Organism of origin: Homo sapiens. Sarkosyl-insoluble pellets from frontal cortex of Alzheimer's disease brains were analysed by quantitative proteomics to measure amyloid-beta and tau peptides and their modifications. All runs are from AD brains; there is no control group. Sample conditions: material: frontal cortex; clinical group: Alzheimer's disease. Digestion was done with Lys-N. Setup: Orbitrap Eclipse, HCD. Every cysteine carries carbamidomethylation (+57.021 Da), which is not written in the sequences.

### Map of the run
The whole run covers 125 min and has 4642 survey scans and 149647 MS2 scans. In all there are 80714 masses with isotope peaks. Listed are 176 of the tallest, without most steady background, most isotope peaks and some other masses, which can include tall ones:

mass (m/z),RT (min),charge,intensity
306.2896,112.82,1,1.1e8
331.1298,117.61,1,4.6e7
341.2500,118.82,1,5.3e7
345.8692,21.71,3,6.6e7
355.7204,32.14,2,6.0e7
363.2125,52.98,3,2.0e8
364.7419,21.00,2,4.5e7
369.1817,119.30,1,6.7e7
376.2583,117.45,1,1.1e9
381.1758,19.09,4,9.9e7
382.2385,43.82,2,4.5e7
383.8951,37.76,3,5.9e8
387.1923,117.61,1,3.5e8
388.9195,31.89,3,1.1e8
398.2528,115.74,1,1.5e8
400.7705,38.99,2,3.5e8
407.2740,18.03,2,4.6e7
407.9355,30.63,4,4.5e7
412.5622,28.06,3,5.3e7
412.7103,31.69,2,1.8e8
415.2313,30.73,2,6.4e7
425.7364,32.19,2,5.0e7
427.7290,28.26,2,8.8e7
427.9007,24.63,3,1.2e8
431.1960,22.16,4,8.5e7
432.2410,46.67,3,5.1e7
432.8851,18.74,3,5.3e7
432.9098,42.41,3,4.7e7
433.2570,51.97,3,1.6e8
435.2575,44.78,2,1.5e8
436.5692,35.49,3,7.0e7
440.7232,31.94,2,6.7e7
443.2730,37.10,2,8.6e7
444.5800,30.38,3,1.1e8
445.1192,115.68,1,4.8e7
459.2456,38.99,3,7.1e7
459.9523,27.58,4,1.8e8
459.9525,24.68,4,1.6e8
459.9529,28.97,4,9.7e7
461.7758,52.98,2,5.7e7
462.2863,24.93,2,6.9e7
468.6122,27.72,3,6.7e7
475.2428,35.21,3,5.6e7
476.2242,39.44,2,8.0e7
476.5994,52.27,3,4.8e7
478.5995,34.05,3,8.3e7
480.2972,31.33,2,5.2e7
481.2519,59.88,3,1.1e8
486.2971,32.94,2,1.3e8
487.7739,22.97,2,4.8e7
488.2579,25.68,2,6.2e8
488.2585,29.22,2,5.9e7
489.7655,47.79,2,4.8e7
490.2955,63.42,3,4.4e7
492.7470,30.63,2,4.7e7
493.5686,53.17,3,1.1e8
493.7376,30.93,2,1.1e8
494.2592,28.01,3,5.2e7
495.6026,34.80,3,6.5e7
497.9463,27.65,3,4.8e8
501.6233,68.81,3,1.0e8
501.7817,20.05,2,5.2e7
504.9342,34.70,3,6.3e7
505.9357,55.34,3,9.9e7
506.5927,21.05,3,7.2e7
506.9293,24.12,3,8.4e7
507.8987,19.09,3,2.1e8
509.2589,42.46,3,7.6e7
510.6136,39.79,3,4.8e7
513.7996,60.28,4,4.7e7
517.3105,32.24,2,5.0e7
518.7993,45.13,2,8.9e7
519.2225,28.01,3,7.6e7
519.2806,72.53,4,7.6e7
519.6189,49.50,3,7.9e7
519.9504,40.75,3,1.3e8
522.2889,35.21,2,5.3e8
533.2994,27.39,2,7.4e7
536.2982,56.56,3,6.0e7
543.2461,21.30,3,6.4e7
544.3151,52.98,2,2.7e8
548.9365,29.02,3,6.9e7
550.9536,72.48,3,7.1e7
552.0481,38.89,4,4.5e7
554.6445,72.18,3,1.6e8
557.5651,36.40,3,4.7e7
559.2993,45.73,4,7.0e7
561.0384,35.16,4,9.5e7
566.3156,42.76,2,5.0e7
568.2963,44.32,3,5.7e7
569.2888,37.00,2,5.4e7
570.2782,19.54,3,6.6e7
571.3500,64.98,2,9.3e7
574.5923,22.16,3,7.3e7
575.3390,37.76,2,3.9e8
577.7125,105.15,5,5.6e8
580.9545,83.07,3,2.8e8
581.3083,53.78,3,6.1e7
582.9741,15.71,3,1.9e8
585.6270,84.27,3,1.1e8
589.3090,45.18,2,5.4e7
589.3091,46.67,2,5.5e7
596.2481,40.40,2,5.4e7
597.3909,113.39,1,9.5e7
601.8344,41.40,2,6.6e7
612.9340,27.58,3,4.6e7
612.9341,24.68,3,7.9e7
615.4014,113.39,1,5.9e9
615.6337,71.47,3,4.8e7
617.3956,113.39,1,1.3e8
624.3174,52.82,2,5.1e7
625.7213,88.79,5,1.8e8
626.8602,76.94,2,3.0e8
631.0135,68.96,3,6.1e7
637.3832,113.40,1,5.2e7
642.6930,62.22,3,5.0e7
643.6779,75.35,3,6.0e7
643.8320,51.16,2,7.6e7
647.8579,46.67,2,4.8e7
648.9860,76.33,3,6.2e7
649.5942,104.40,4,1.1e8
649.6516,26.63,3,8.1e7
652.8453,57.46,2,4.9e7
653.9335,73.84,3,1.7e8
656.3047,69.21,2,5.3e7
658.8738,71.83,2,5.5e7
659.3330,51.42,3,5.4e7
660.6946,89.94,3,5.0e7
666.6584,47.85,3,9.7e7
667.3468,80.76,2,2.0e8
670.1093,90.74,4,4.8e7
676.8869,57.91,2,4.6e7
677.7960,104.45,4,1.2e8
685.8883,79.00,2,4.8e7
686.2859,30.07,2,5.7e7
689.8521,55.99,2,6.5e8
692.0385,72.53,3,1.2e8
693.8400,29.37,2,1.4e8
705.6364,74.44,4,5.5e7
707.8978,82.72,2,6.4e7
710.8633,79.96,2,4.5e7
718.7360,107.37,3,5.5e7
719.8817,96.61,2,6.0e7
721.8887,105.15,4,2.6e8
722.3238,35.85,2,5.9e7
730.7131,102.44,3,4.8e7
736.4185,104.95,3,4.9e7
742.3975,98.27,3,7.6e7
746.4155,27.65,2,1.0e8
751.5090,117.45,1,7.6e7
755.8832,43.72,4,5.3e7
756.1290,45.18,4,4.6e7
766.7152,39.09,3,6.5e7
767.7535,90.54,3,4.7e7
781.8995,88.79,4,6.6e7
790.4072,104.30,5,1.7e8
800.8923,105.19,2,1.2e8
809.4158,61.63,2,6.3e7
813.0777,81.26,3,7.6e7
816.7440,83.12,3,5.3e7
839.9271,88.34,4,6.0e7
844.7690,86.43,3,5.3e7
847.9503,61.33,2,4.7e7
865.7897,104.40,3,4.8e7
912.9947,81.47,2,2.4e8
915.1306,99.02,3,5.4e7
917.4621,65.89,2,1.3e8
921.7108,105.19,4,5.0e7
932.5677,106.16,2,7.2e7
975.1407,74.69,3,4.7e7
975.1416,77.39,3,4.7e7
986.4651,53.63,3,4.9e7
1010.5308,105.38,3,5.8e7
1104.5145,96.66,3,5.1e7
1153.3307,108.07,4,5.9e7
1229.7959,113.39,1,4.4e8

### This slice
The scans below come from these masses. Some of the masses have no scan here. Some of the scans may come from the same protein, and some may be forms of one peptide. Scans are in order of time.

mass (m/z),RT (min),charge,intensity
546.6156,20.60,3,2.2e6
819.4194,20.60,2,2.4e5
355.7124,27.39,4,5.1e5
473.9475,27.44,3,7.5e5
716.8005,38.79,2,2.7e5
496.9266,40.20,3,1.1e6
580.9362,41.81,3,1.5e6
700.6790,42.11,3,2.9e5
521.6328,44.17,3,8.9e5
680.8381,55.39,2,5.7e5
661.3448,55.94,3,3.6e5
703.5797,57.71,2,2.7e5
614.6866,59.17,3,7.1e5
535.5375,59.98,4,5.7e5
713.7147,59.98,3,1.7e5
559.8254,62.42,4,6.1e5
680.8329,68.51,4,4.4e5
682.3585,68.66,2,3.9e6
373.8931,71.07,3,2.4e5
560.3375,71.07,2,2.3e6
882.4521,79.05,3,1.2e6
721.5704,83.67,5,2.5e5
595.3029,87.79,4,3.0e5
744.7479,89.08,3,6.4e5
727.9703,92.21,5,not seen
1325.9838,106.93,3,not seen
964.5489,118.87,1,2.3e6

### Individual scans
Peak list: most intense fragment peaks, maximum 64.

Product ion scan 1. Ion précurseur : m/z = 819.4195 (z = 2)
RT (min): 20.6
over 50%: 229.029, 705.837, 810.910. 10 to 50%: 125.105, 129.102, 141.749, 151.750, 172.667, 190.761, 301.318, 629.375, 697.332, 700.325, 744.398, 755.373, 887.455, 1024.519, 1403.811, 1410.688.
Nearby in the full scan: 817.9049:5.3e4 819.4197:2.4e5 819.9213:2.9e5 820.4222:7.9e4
Assigned peaks:
y5: 629.38
y7: 887.46
y8: 1024.52
y12: 1410.69
y12^2: 705.84
y13^2: 755.37
y12-NH3^2: 697.33
parent-NH3^2: 810.91
Suggested sequence: KVSGNQHEELQNVR, 90%
From: Atlastin-1 (ATL1, Q8WXF7)

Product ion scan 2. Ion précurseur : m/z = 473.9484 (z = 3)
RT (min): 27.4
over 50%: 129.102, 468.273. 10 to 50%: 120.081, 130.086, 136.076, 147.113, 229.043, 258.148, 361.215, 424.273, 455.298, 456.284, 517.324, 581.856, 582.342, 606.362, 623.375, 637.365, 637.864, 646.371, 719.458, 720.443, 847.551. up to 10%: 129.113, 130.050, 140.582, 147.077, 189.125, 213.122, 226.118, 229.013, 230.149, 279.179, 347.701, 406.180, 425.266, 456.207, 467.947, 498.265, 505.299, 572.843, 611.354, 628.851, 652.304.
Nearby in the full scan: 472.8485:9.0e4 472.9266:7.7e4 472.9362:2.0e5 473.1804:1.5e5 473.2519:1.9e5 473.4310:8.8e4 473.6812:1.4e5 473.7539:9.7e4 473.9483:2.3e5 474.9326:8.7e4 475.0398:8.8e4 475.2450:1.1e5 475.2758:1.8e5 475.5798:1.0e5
Assigned peaks:
y1: 147.11
y5: 606.36
y6: 719.46
y7: 847.55
y7^2: 424.27
y9^2: 517.32
y10^2: 581.86
y11^2: 646.37
b2: 258.15
b11^2: 637.37
y1-H2O: 129.10
y1-NH3: 130.09
y10-H2O^2: 572.84
y11-NH3^2: 637.86
b4-H2O: 456.21
b11-NH3^2: 628.85
a2: 230.15
parent-H2O^3: 467.95
parent-NH3^3: 468.27
immonium F: 120.08
immonium R: 129.11
Suggested sequence: KEESVKLFRGVK, 99%
From: Atlastin-1 (ATL1, Q8WXF7)

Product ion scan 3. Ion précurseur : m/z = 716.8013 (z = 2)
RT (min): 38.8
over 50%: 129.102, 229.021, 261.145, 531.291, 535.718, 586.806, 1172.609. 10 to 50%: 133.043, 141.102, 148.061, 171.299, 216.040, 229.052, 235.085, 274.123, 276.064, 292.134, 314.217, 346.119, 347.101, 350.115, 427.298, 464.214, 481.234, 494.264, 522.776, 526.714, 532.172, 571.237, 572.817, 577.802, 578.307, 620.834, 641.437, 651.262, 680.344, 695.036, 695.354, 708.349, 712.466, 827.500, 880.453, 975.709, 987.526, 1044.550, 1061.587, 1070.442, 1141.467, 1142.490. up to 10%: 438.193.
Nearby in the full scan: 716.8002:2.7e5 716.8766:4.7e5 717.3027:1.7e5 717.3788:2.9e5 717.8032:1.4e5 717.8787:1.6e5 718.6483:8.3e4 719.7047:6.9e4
Assigned peaks: no ion series assigned
Suggested sequence: no peptide assigned

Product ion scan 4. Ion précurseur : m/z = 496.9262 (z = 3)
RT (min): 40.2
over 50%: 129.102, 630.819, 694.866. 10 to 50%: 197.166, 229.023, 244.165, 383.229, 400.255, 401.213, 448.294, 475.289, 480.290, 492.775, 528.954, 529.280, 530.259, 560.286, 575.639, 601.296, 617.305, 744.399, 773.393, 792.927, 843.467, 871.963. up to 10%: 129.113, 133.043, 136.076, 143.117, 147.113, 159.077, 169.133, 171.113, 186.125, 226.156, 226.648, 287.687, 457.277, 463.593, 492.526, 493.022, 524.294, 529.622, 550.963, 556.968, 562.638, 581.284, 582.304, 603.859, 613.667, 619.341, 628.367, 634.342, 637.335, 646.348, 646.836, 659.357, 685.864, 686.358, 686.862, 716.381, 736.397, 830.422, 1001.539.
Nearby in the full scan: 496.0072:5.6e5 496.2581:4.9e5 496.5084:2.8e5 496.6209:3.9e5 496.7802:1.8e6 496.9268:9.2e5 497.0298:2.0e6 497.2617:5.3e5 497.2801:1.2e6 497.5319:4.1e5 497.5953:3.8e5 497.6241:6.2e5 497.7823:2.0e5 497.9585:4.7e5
Assigned peaks:
y1: 147.11
y2: 244.17
y5: 560.29
y6: 659.36
y7: 773.39
b5: 457.28
b6: 617.31
b7: 716.38
b8: 830.42
y1-H2O: 129.10
y2-H2O: 226.16
immonium C(cam): 133.04
Suggested sequence: KLGGTCVNVGCVPK, 90%
From: Glutathione reductase, mitochondrial (GSR, P00390)
Likely interfering peptide: KIGTPVKVRFQEAEERP, 4+, precursor 496.78. Ions: b4 400.26, y3 401.21, y4 530.26, y5 601.30

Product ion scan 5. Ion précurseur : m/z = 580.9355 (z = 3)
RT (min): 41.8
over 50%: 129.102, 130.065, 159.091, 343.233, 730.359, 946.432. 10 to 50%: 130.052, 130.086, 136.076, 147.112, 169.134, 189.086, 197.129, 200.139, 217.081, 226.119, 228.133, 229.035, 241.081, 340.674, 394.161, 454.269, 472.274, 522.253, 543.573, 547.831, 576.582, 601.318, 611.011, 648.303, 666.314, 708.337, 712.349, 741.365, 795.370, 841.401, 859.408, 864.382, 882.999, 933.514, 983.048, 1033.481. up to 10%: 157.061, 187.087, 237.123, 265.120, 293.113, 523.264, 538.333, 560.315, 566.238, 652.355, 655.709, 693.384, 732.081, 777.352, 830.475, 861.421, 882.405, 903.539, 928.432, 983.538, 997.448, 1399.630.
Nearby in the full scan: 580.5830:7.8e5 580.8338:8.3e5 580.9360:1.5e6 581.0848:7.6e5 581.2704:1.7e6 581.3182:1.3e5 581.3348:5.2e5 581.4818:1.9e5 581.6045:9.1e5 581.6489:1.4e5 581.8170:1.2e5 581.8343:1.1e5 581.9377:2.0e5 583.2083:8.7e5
Assigned peaks:
y1: 147.11
y3: 343.23
y4: 472.27
y5: 601.32
y6: 730.36
y7: 859.41
y8: 946.43
y9: 1033.48
b4: 522.25
b5: 708.34
b6: 795.37
b7: 882.41
y1-H2O: 129.10
y1-NH3: 130.09
y4-H2O: 454.27
y6-H2O: 712.35
y7-H2O: 841.40
y8-H2O: 928.43
b6-H2O: 777.35
b7-H2O: 864.38
int(PV-CO): 169.13
int(SE-CO): 189.09
int(PV): 197.13
int(SE): 217.08
int(TY-CO): 237.12
int(TY): 265.12
int(YE): 293.11
int(TYE): 394.16
immonium Y: 136.08
immonium W: 159.09
Suggested sequence: KTYEWSSEEEEPVK, 99%
From: Atlastin-1 (ATL1, Q8WXF7)

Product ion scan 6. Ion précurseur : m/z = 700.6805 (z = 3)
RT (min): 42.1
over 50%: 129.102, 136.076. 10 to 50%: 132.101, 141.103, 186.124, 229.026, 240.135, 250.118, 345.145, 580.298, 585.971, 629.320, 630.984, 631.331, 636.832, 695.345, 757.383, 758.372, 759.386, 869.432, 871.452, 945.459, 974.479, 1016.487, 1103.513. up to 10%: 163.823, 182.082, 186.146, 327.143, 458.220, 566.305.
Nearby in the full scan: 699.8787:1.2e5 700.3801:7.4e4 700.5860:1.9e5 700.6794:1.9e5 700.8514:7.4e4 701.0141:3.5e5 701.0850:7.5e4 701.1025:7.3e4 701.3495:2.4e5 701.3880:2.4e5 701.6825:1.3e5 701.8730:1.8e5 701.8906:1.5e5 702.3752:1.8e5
Assigned peaks:
y1: 182.08
y2: 345.15
b2: 186.12
b6: 629.32
b7: 758.37
b8: 871.45
b14^2: 757.38
b3-H2O^2: 141.10
b16-H2O^2: 869.43
immonium Y: 136.08
Suggested sequence: KGLNTDELGQKEEAKNYY, 90%
From: Spartin (SPART, Q8N0X7)

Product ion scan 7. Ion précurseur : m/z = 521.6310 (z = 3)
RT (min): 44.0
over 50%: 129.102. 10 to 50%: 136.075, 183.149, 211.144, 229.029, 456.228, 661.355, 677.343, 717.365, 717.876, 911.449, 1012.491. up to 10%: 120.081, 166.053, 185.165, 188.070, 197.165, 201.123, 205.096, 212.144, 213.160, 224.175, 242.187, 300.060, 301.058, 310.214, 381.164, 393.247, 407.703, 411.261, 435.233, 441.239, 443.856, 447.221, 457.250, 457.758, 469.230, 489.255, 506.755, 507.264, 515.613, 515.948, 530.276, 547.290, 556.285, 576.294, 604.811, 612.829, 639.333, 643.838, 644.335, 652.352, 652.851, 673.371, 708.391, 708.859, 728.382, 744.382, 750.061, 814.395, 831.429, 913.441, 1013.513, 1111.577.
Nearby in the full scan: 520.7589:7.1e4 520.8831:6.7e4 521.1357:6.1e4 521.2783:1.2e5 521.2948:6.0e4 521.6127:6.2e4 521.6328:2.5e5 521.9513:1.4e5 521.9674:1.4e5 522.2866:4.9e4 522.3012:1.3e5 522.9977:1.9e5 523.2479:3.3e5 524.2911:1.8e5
Assigned peaks:
y4: 576.29
y5: 677.34
y6: 814.40
y6^2: 407.70
y7: 911.45
y7^2: 456.23
y8: 1012.49
y8^2: 506.76
y9: 1111.58
y9^2: 556.29
y10^2: 612.83
y11^2: 661.36
y11^3: 441.24
b2: 242.19
y7-H2O^2: 447.22
y9-H2O^2: 547.29
y11-H2O^2: 652.35
y11-NH3^2: 652.85
b2-H2O: 224.18
parent-NH3^3: 515.95
int(PLV): 310.21
int(PLVT): 411.26
int(VTPH): 435.23
Suggested sequence: KLPLVTPHTQCRL, 99%
From: 26S proteasome regulatory subunit 4 (PSMC1, P62191)

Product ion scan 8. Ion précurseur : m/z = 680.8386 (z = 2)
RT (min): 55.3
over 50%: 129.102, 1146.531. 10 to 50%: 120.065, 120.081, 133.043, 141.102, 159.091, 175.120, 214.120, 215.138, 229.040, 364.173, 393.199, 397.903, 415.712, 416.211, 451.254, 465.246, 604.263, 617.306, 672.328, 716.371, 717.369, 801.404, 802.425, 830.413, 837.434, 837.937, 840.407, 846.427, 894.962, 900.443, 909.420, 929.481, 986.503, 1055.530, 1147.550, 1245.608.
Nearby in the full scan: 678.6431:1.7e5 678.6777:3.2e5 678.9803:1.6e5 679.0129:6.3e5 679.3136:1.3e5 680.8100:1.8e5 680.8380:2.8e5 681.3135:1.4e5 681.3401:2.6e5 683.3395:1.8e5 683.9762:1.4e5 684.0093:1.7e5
Relative to scan 4, the neutral mass is about 128.09 Da lighter. The peaks in common include that scan's b6, b7 and b8.
Assigned peaks:
y2: 215.14
b6: 617.31
b7: 716.37
b8: 830.41
b8^2: 415.71
b9: 929.48
b9^2: 465.25
b10: 986.50
b11: 1146.53
b12: 1245.61
a8: 802.43
parent-NH3^2: 672.33
immonium C(cam): 133.04
b8^2 isotope: 416.21
Suggested sequence: KLGGTCVNVGCVP, 99%
From: Glutathione reductase, mitochondrial (GSR, P00390)

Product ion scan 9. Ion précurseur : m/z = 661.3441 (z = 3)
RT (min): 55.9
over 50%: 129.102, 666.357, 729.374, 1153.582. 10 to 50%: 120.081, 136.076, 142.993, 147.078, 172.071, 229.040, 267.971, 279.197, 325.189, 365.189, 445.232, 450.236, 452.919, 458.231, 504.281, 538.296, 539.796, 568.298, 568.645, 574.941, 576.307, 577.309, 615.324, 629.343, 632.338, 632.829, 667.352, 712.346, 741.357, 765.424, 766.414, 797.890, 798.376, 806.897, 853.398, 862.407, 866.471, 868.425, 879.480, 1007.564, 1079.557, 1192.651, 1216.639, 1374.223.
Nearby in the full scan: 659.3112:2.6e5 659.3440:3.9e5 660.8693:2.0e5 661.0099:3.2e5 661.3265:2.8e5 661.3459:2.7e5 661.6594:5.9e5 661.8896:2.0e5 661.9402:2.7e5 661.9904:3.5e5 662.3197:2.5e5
Assigned peaks:
y4: 538.30
y5: 666.36
y6: 765.42
y7: 866.47
y10: 1153.58
b5: 615.32
b6: 729.37
b6^2: 365.19
b8^2: 458.23
y10-H2O^2: 568.30
b6-NH3: 712.35
immonium Y: 136.08
Suggested sequence: KCIVNNVSAETVQTVRY isolated at M+1, 99%
From: Spartin (SPART, Q8N0X7)

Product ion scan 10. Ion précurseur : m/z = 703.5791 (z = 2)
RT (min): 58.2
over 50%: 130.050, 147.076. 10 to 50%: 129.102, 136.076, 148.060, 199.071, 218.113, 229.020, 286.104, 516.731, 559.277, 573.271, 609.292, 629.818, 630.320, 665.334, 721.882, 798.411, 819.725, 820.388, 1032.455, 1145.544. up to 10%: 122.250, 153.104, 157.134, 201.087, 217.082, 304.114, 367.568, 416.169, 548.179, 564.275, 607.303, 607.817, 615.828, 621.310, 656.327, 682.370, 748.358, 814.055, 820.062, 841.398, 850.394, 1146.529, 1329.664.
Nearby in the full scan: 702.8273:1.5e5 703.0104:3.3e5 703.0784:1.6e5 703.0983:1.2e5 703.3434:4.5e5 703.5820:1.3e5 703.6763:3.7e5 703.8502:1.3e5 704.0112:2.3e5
Assigned peaks: no ion series assigned
Suggested sequence: unidentified

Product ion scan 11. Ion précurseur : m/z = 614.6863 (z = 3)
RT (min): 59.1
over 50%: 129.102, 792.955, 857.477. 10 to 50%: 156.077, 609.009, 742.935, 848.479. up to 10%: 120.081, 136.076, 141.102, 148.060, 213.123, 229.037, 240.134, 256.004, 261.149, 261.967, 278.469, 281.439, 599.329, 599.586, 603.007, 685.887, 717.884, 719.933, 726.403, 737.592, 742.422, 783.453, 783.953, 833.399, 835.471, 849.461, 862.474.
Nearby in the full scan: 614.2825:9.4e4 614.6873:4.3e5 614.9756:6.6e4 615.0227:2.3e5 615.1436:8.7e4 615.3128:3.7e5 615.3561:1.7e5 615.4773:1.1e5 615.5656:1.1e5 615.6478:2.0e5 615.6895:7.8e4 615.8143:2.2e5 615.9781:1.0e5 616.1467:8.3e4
Assigned peaks:
y1: 148.06
y2: 261.15
y11^2: 685.89
y12^2: 742.42
y13^2: 792.96
y14^2: 857.48
y13-H2O^2: 783.95
y14-H2O^2: 848.48
b2-H2O: 240.13
b12-NH3^2: 726.40
parent-NH3^3: 609.01
Suggested sequence: KETLQNVRTRLEILE, 90%
From: Spartin (SPART, Q8N0X7)

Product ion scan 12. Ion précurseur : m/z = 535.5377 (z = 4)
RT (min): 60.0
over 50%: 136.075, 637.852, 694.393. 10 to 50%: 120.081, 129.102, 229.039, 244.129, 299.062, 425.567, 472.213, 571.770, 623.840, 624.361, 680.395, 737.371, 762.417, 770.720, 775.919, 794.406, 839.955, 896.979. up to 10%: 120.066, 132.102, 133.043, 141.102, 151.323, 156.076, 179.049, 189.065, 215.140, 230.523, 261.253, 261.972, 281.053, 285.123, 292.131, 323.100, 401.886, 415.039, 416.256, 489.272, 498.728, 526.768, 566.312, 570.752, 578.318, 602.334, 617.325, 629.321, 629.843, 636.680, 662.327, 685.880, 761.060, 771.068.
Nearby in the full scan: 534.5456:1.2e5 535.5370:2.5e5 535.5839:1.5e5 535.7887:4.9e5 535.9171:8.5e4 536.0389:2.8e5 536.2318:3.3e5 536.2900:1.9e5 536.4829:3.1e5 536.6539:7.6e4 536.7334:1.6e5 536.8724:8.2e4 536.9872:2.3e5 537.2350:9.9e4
Assigned peaks:
y1: 120.07
b10^2: 602.33
b10^3: 401.89
b11^2: 637.85
b11^3: 425.57
b12^2: 694.39
b13^2: 775.92
b14^2: 839.96
b15^2: 896.98
y2-H2O: 215.14
b12-NH3^2: 685.88
int(YQ): 292.13
immonium Y: 136.08
Suggested sequence: KRDAYVSRLNAIYQNNLT, 90%
From: Glutathione reductase, mitochondrial (GSR, P00390)

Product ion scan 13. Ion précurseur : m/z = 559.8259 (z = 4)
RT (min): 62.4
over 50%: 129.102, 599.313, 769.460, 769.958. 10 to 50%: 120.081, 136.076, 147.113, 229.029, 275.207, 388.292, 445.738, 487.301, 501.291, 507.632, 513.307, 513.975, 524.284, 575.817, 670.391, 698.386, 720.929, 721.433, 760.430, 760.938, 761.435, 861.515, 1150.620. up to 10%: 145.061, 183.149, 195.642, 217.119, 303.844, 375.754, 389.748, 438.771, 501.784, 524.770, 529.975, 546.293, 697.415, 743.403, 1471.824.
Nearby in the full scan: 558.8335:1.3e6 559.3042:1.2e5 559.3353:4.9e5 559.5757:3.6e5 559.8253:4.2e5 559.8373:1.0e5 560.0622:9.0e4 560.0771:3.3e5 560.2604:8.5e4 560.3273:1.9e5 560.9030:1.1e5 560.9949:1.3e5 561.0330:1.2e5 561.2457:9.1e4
Assigned peaks:
y1: 147.11
y2: 275.21
y3: 388.29
y6: 760.43
y8^2: 501.29
y12^2: 720.93
y13^2: 769.46
y13^3: 513.31
b6: 599.31
b7: 698.39
y1-H2O: 129.10
y6-NH3: 743.40
y13-NH3^2: 760.94
b5-H2O: 524.28
a7: 670.39
y12^2 isotope: 721.43
y13-NH3^2 isotope: 761.44
y13^2 isotope: 769.96
Suggested sequence: KGLQN(deam)GVPGLRLIQQEDIKK isolated at M+1, 85%; KGLQ(deam)NGVPGLRLIQQEDIKK isolated at M+1, 5%
From: L-2-hydroxyglutarate dehydrogenase, mitochondrial (L2HGDH, Q9H9P8)

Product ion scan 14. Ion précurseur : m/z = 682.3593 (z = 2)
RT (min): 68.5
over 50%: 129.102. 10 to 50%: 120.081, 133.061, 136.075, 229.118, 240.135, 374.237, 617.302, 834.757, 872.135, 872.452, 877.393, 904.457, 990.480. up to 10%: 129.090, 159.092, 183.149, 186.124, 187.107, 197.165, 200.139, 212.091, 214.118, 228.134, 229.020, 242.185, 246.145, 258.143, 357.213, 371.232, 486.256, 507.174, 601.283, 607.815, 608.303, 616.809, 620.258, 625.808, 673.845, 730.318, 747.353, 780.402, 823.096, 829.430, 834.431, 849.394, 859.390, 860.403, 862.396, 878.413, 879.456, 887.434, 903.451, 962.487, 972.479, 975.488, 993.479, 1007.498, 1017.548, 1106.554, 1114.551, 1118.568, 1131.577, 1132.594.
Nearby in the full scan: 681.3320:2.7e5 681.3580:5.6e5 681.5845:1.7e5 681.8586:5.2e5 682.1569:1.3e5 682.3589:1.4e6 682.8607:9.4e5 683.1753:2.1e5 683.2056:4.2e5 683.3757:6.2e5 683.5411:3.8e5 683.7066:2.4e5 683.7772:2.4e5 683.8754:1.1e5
Assigned peaks:
y2: 246.15
y3: 374.24
y8: 993.48
y9: 1106.55
b2: 258.14
b3: 371.23
b4: 486.26
b5: 601.28
b6: 730.32
b7: 877.39
b8: 990.48
b9: 1118.57
b10^2: 616.81
y2-H2O: 228.13
y2-NH3: 229.12
y3-NH3: 357.21
y8-H2O: 975.49
b2-H2O: 240.14
b7-H2O: 859.39
b8-H2O: 972.48
b10-H2O^2: 607.82
b10-NH3^2: 608.30
a7: 849.39
parent-NH3^2: 673.85
int(DDEF): 507.17
immonium F: 120.08
Suggested sequence: KEIDDEFIKNL, 99%
From: Atlastin-1 (ATL1, Q8WXF7)

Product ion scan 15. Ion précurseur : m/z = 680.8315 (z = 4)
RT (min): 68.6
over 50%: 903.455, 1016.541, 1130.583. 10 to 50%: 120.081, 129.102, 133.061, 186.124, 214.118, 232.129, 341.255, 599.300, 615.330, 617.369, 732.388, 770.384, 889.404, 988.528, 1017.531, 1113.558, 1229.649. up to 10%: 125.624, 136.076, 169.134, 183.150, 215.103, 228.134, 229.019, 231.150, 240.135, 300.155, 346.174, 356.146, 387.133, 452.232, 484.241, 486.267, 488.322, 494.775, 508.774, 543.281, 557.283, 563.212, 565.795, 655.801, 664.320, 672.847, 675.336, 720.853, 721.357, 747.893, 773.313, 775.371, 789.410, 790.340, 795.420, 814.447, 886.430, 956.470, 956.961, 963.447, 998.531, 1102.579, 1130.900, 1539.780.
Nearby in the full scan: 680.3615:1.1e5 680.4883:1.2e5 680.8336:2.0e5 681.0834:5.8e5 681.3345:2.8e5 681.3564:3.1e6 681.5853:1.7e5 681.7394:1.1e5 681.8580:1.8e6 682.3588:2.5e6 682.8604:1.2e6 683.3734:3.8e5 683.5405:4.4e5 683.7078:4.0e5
Assigned peaks:
y5: 599.30
y5^2: 300.16
y7: 795.42
b12^2: 664.32
b13^2: 720.85
b14: 1539.78
b14^2: 770.38
b17^2: 963.45
y4-H2O: 484.24
b12-NH3^2: 655.80
b13^2 isotope: 721.36
Suggested sequence: KDTSSEEVNLSHIVPCEPVPEEKP, 60%; something else, 40%
From: Spartin (SPART, Q8N0X7), if the peptide is right
Likely interfering peptide: KIVFEDGNINVN, 2+, precursor 681.36. Ions: y1 133.06, y2 232.13, b3 341.26, b4 488.32, b5 617.37, b6 732.39, b7 789.41, b8 903.46, b9 1016.54, b10 1130.58, b11 1229.65

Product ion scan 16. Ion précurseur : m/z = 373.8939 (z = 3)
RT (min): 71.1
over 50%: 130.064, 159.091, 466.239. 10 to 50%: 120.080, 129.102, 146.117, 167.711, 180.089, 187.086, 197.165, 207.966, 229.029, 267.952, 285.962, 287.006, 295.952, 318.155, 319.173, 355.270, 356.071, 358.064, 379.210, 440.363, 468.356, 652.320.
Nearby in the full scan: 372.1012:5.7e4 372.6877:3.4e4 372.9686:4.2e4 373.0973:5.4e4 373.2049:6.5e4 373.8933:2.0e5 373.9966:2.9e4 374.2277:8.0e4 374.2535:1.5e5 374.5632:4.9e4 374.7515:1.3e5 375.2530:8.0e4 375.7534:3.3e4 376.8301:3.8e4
Assigned peaks:
y3: 379.21
y4: 466.24
y5: 652.32
b3: 355.27
b4: 468.36
y5-NH3^2: 318.16
a4: 440.36
immonium F: 120.08
immonium W: 159.09
Suggested sequence: KILIWSGRF, 99%
From: Protein FAM162A (FAM162A, Q96A26)

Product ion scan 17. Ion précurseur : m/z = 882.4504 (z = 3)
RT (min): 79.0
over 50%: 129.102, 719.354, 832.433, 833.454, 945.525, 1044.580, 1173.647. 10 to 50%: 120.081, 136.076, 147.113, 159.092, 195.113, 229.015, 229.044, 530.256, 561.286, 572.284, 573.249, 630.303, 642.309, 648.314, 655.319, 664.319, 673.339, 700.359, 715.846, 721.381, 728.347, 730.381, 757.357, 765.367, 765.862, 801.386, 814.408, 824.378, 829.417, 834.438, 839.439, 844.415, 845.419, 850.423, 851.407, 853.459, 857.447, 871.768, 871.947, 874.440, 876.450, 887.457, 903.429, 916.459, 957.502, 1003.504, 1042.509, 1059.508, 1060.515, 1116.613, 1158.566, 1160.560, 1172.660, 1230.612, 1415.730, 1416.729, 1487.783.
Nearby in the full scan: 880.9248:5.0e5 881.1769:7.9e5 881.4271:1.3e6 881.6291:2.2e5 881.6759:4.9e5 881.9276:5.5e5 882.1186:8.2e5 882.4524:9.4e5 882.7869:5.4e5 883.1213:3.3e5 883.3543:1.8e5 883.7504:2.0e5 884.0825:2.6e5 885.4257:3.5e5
Assigned peaks:
y1: 147.11
y9: 916.46
y11^2: 572.28
y16^2: 829.42
b6: 648.31
b8: 832.43
b11: 1173.65
y1-H2O: 129.10
y14-NH3^2: 728.35
b6-H2O: 630.30
b8-H2O: 814.41
parent-H2O^3: 876.45
immonium F: 120.08
Suggested sequence: KMPSFGLARGKEAEVQGDRASPGEK, 45%; KERPADM(ox)DKAWWKSFLNHLTR, 10%; something else, 45%
Different peptides fit this precursor.

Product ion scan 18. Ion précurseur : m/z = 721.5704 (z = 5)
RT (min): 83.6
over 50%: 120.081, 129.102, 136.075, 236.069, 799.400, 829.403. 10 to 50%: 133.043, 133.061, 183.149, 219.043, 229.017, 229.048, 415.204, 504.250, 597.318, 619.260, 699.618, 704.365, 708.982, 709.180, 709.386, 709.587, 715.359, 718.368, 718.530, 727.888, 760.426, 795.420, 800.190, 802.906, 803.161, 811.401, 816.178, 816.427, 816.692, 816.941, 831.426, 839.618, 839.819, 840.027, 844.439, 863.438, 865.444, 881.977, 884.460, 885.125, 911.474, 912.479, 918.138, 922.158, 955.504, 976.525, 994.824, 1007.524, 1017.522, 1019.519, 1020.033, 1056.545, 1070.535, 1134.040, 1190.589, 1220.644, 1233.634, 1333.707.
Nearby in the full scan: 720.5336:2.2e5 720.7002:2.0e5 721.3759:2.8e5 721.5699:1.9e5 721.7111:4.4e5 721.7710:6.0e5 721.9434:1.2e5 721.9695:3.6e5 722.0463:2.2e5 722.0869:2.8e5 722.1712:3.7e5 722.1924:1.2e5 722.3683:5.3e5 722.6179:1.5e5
Assigned peaks:
y2: 236.07
b11^2: 597.32
b16^2: 881.98
b17^2: 955.50
b18^2: 1019.52
b22^2: 1233.63
b23^3: 865.44
b24^3: 884.46
b25^3: 922.16
b26^3: 976.53
immonium F: 120.08
immonium C(cam): 133.04
immonium Y: 136.08
Suggested sequence: KLGIQTDDKGHIIVDEFQNTNVKGIYAVGDVCG, 90%
From: Glutathione reductase, mitochondrial (GSR, P00390)

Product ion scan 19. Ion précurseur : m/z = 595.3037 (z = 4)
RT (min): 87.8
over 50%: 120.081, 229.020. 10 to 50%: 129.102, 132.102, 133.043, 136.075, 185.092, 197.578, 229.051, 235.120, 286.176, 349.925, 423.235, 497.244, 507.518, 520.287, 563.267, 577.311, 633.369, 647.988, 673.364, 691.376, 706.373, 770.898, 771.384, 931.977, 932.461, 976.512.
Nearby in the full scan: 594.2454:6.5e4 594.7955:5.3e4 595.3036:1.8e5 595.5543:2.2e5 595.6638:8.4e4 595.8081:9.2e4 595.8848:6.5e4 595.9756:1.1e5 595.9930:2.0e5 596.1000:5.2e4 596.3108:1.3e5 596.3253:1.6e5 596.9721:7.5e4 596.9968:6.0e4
Assigned peaks:
y1: 132.10
y3: 286.18
y4: 423.24
y5: 520.29
y6: 633.37
b9^2: 563.27
b8-H2O^2: 497.24
immonium F: 120.08
immonium C(cam): 133.04
Suggested sequence: KHIHSCFTNISCFLLPHPGL, 90%
From: Atlastin-1 (ATL1, Q8WXF7)

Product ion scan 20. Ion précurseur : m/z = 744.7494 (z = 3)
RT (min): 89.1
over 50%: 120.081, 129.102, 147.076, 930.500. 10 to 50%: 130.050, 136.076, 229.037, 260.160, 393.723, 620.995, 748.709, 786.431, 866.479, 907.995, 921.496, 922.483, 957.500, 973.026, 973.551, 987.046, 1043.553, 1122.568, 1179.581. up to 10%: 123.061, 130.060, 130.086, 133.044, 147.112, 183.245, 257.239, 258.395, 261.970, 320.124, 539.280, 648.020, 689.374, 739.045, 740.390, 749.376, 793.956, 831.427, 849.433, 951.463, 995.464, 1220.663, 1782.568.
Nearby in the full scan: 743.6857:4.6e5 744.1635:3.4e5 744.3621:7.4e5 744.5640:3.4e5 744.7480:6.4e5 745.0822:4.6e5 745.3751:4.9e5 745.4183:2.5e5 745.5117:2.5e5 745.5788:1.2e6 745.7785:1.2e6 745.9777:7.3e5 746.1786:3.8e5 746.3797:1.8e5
Assigned peaks:
y1: 147.08
y2: 260.16
b15^2: 793.96
b18^2: 930.50
b19^2: 987.05
y1-NH3: 130.05
b18-H2O^2: 921.50
immonium F: 120.08
Suggested sequence: KAVANQTSATFLRVVGSELIQ, 60%; something else, 40%
From: 26S proteasome regulatory subunit 4 (PSMC1, P62191), if the peptide is right

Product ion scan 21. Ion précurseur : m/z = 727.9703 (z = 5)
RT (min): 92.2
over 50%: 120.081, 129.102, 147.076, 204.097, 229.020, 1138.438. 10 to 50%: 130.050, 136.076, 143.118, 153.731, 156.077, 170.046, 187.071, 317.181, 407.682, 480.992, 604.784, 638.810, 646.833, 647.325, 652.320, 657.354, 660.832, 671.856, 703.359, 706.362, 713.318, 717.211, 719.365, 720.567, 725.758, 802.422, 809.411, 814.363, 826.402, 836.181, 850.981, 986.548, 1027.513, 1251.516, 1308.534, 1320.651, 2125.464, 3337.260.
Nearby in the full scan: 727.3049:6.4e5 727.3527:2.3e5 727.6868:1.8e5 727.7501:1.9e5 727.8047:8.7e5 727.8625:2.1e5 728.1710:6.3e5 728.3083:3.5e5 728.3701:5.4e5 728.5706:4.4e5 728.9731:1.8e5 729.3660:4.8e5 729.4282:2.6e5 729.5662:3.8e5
Assigned peaks:
y1: 156.08
y6: 713.32
y7: 814.36
y7^2: 407.68
b11: 1320.65
b11^2: 660.83
b14^2: 809.41
b11-NH3^2: 652.32
immonium F: 120.08
immonium Y: 136.08
Suggested sequence: KEDSKLDYNNIPTVVFSHPPIGTVGLTEDEAIH, 60%; something else, 40%
From: Glutathione reductase, mitochondrial (GSR, P00390), if the peptide is right

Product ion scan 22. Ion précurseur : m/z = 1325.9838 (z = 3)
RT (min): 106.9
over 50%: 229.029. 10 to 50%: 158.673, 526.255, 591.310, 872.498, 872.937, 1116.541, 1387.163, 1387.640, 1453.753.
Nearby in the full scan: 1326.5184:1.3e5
Assigned peaks:
b15^2: 872.94
b20^2: 1116.54
Suggested sequence: (ac)-MACLLETPIRMSVLSEVTASSRHYVDRLFDPDPQ, 60%; something else, 40%
From: Armadillo repeat-containing protein 8 (ARMC8, Q8IUR7), if the peptide is right

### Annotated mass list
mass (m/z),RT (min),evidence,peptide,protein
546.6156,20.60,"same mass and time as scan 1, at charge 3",KVSGNQHEELQNVR,ATL1
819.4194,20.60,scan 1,KVSGNQHEELQNVR,ATL1
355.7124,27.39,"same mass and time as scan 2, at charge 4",KEESVKLFRGVK,ATL1
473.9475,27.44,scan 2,KEESVKLFRGVK,ATL1
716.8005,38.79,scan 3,not assigned,-
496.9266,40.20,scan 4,KLGGTCVNVGCVPK,GSR
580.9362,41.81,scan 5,KTYEWSSEEEEPVK,ATL1
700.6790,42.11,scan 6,KGLNTDELGQKEEAKNYY,SPART
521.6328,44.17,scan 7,KLPLVTPHTQCRL,PSMC1
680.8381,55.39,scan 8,KLGGTCVNVGCVP,GSR
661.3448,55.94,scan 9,KCIVNNVSAETVQTVRY isolated at M+1,SPART
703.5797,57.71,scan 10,not assigned,-
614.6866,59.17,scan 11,KETLQNVRTRLEILE,SPART
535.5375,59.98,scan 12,KRDAYVSRLNAIYQNNLT,GSR
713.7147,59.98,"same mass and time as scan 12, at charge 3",KRDAYVSRLNAIYQNNLT,GSR
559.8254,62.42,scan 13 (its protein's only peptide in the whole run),KGLQN(deam)GVPGLRLIQQEDIKK isolated at M+1,L2HGDH (rests on one peptide)
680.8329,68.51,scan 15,KDTSSEEVNLSHIVPCEPVPEEKP (uncertain),"SPART, if the peptide is right"
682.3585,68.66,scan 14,KEIDDEFIKNL,ATL1
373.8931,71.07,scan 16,KILIWSGRF,FAM162A
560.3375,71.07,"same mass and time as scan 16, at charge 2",KILIWSGRF,FAM162A
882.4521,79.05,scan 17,KMPSFGLARGKEAEVQGDRASPGEK (only a guess),-
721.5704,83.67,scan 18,KLGIQTDDKGHIIVDEFQNTNVKGIYAVGDVCG,GSR
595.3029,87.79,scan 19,KHIHSCFTNISCFLLPHPGL,ATL1
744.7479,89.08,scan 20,KAVANQTSATFLRVVGSELIQ (uncertain),"PSMC1, if the peptide is right"
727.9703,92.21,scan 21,KEDSKLDYNNIPTVVFSHPPIGTVGLTEDEAIH (uncertain),"GSR, if the peptide is right"
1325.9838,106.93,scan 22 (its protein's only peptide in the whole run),(ac)-MACLLETPIRMSVLSEVTASSRHYVDRLFDPDPQ (uncertain),"ARMC8, if the peptide is right (rests on one peptide)"
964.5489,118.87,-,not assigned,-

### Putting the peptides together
- Scans 1, 2, 5, 14 and 19: 5 peptides of Atlastin-1 (ATL1, Q8WXF7). These scans cover residues 17-30, 241-274, 287-297 and 395-406 of its 558 residues.
- Scans 4, 8, 12 and 18: 4 peptides of Glutathione reductase, mitochondrial (GSR, P00390). These scans cover residues 97-110, 146-163 and 346-378 of its 522 residues. Scan 21 may belong here too.
- Scans 6, 9 and 11: 3 peptides of Spartin (SPART, Q8N0X7). These scans cover residues 29-46, 82-96 and 561-577 of its 666 residues. Scan 15 may belong here too.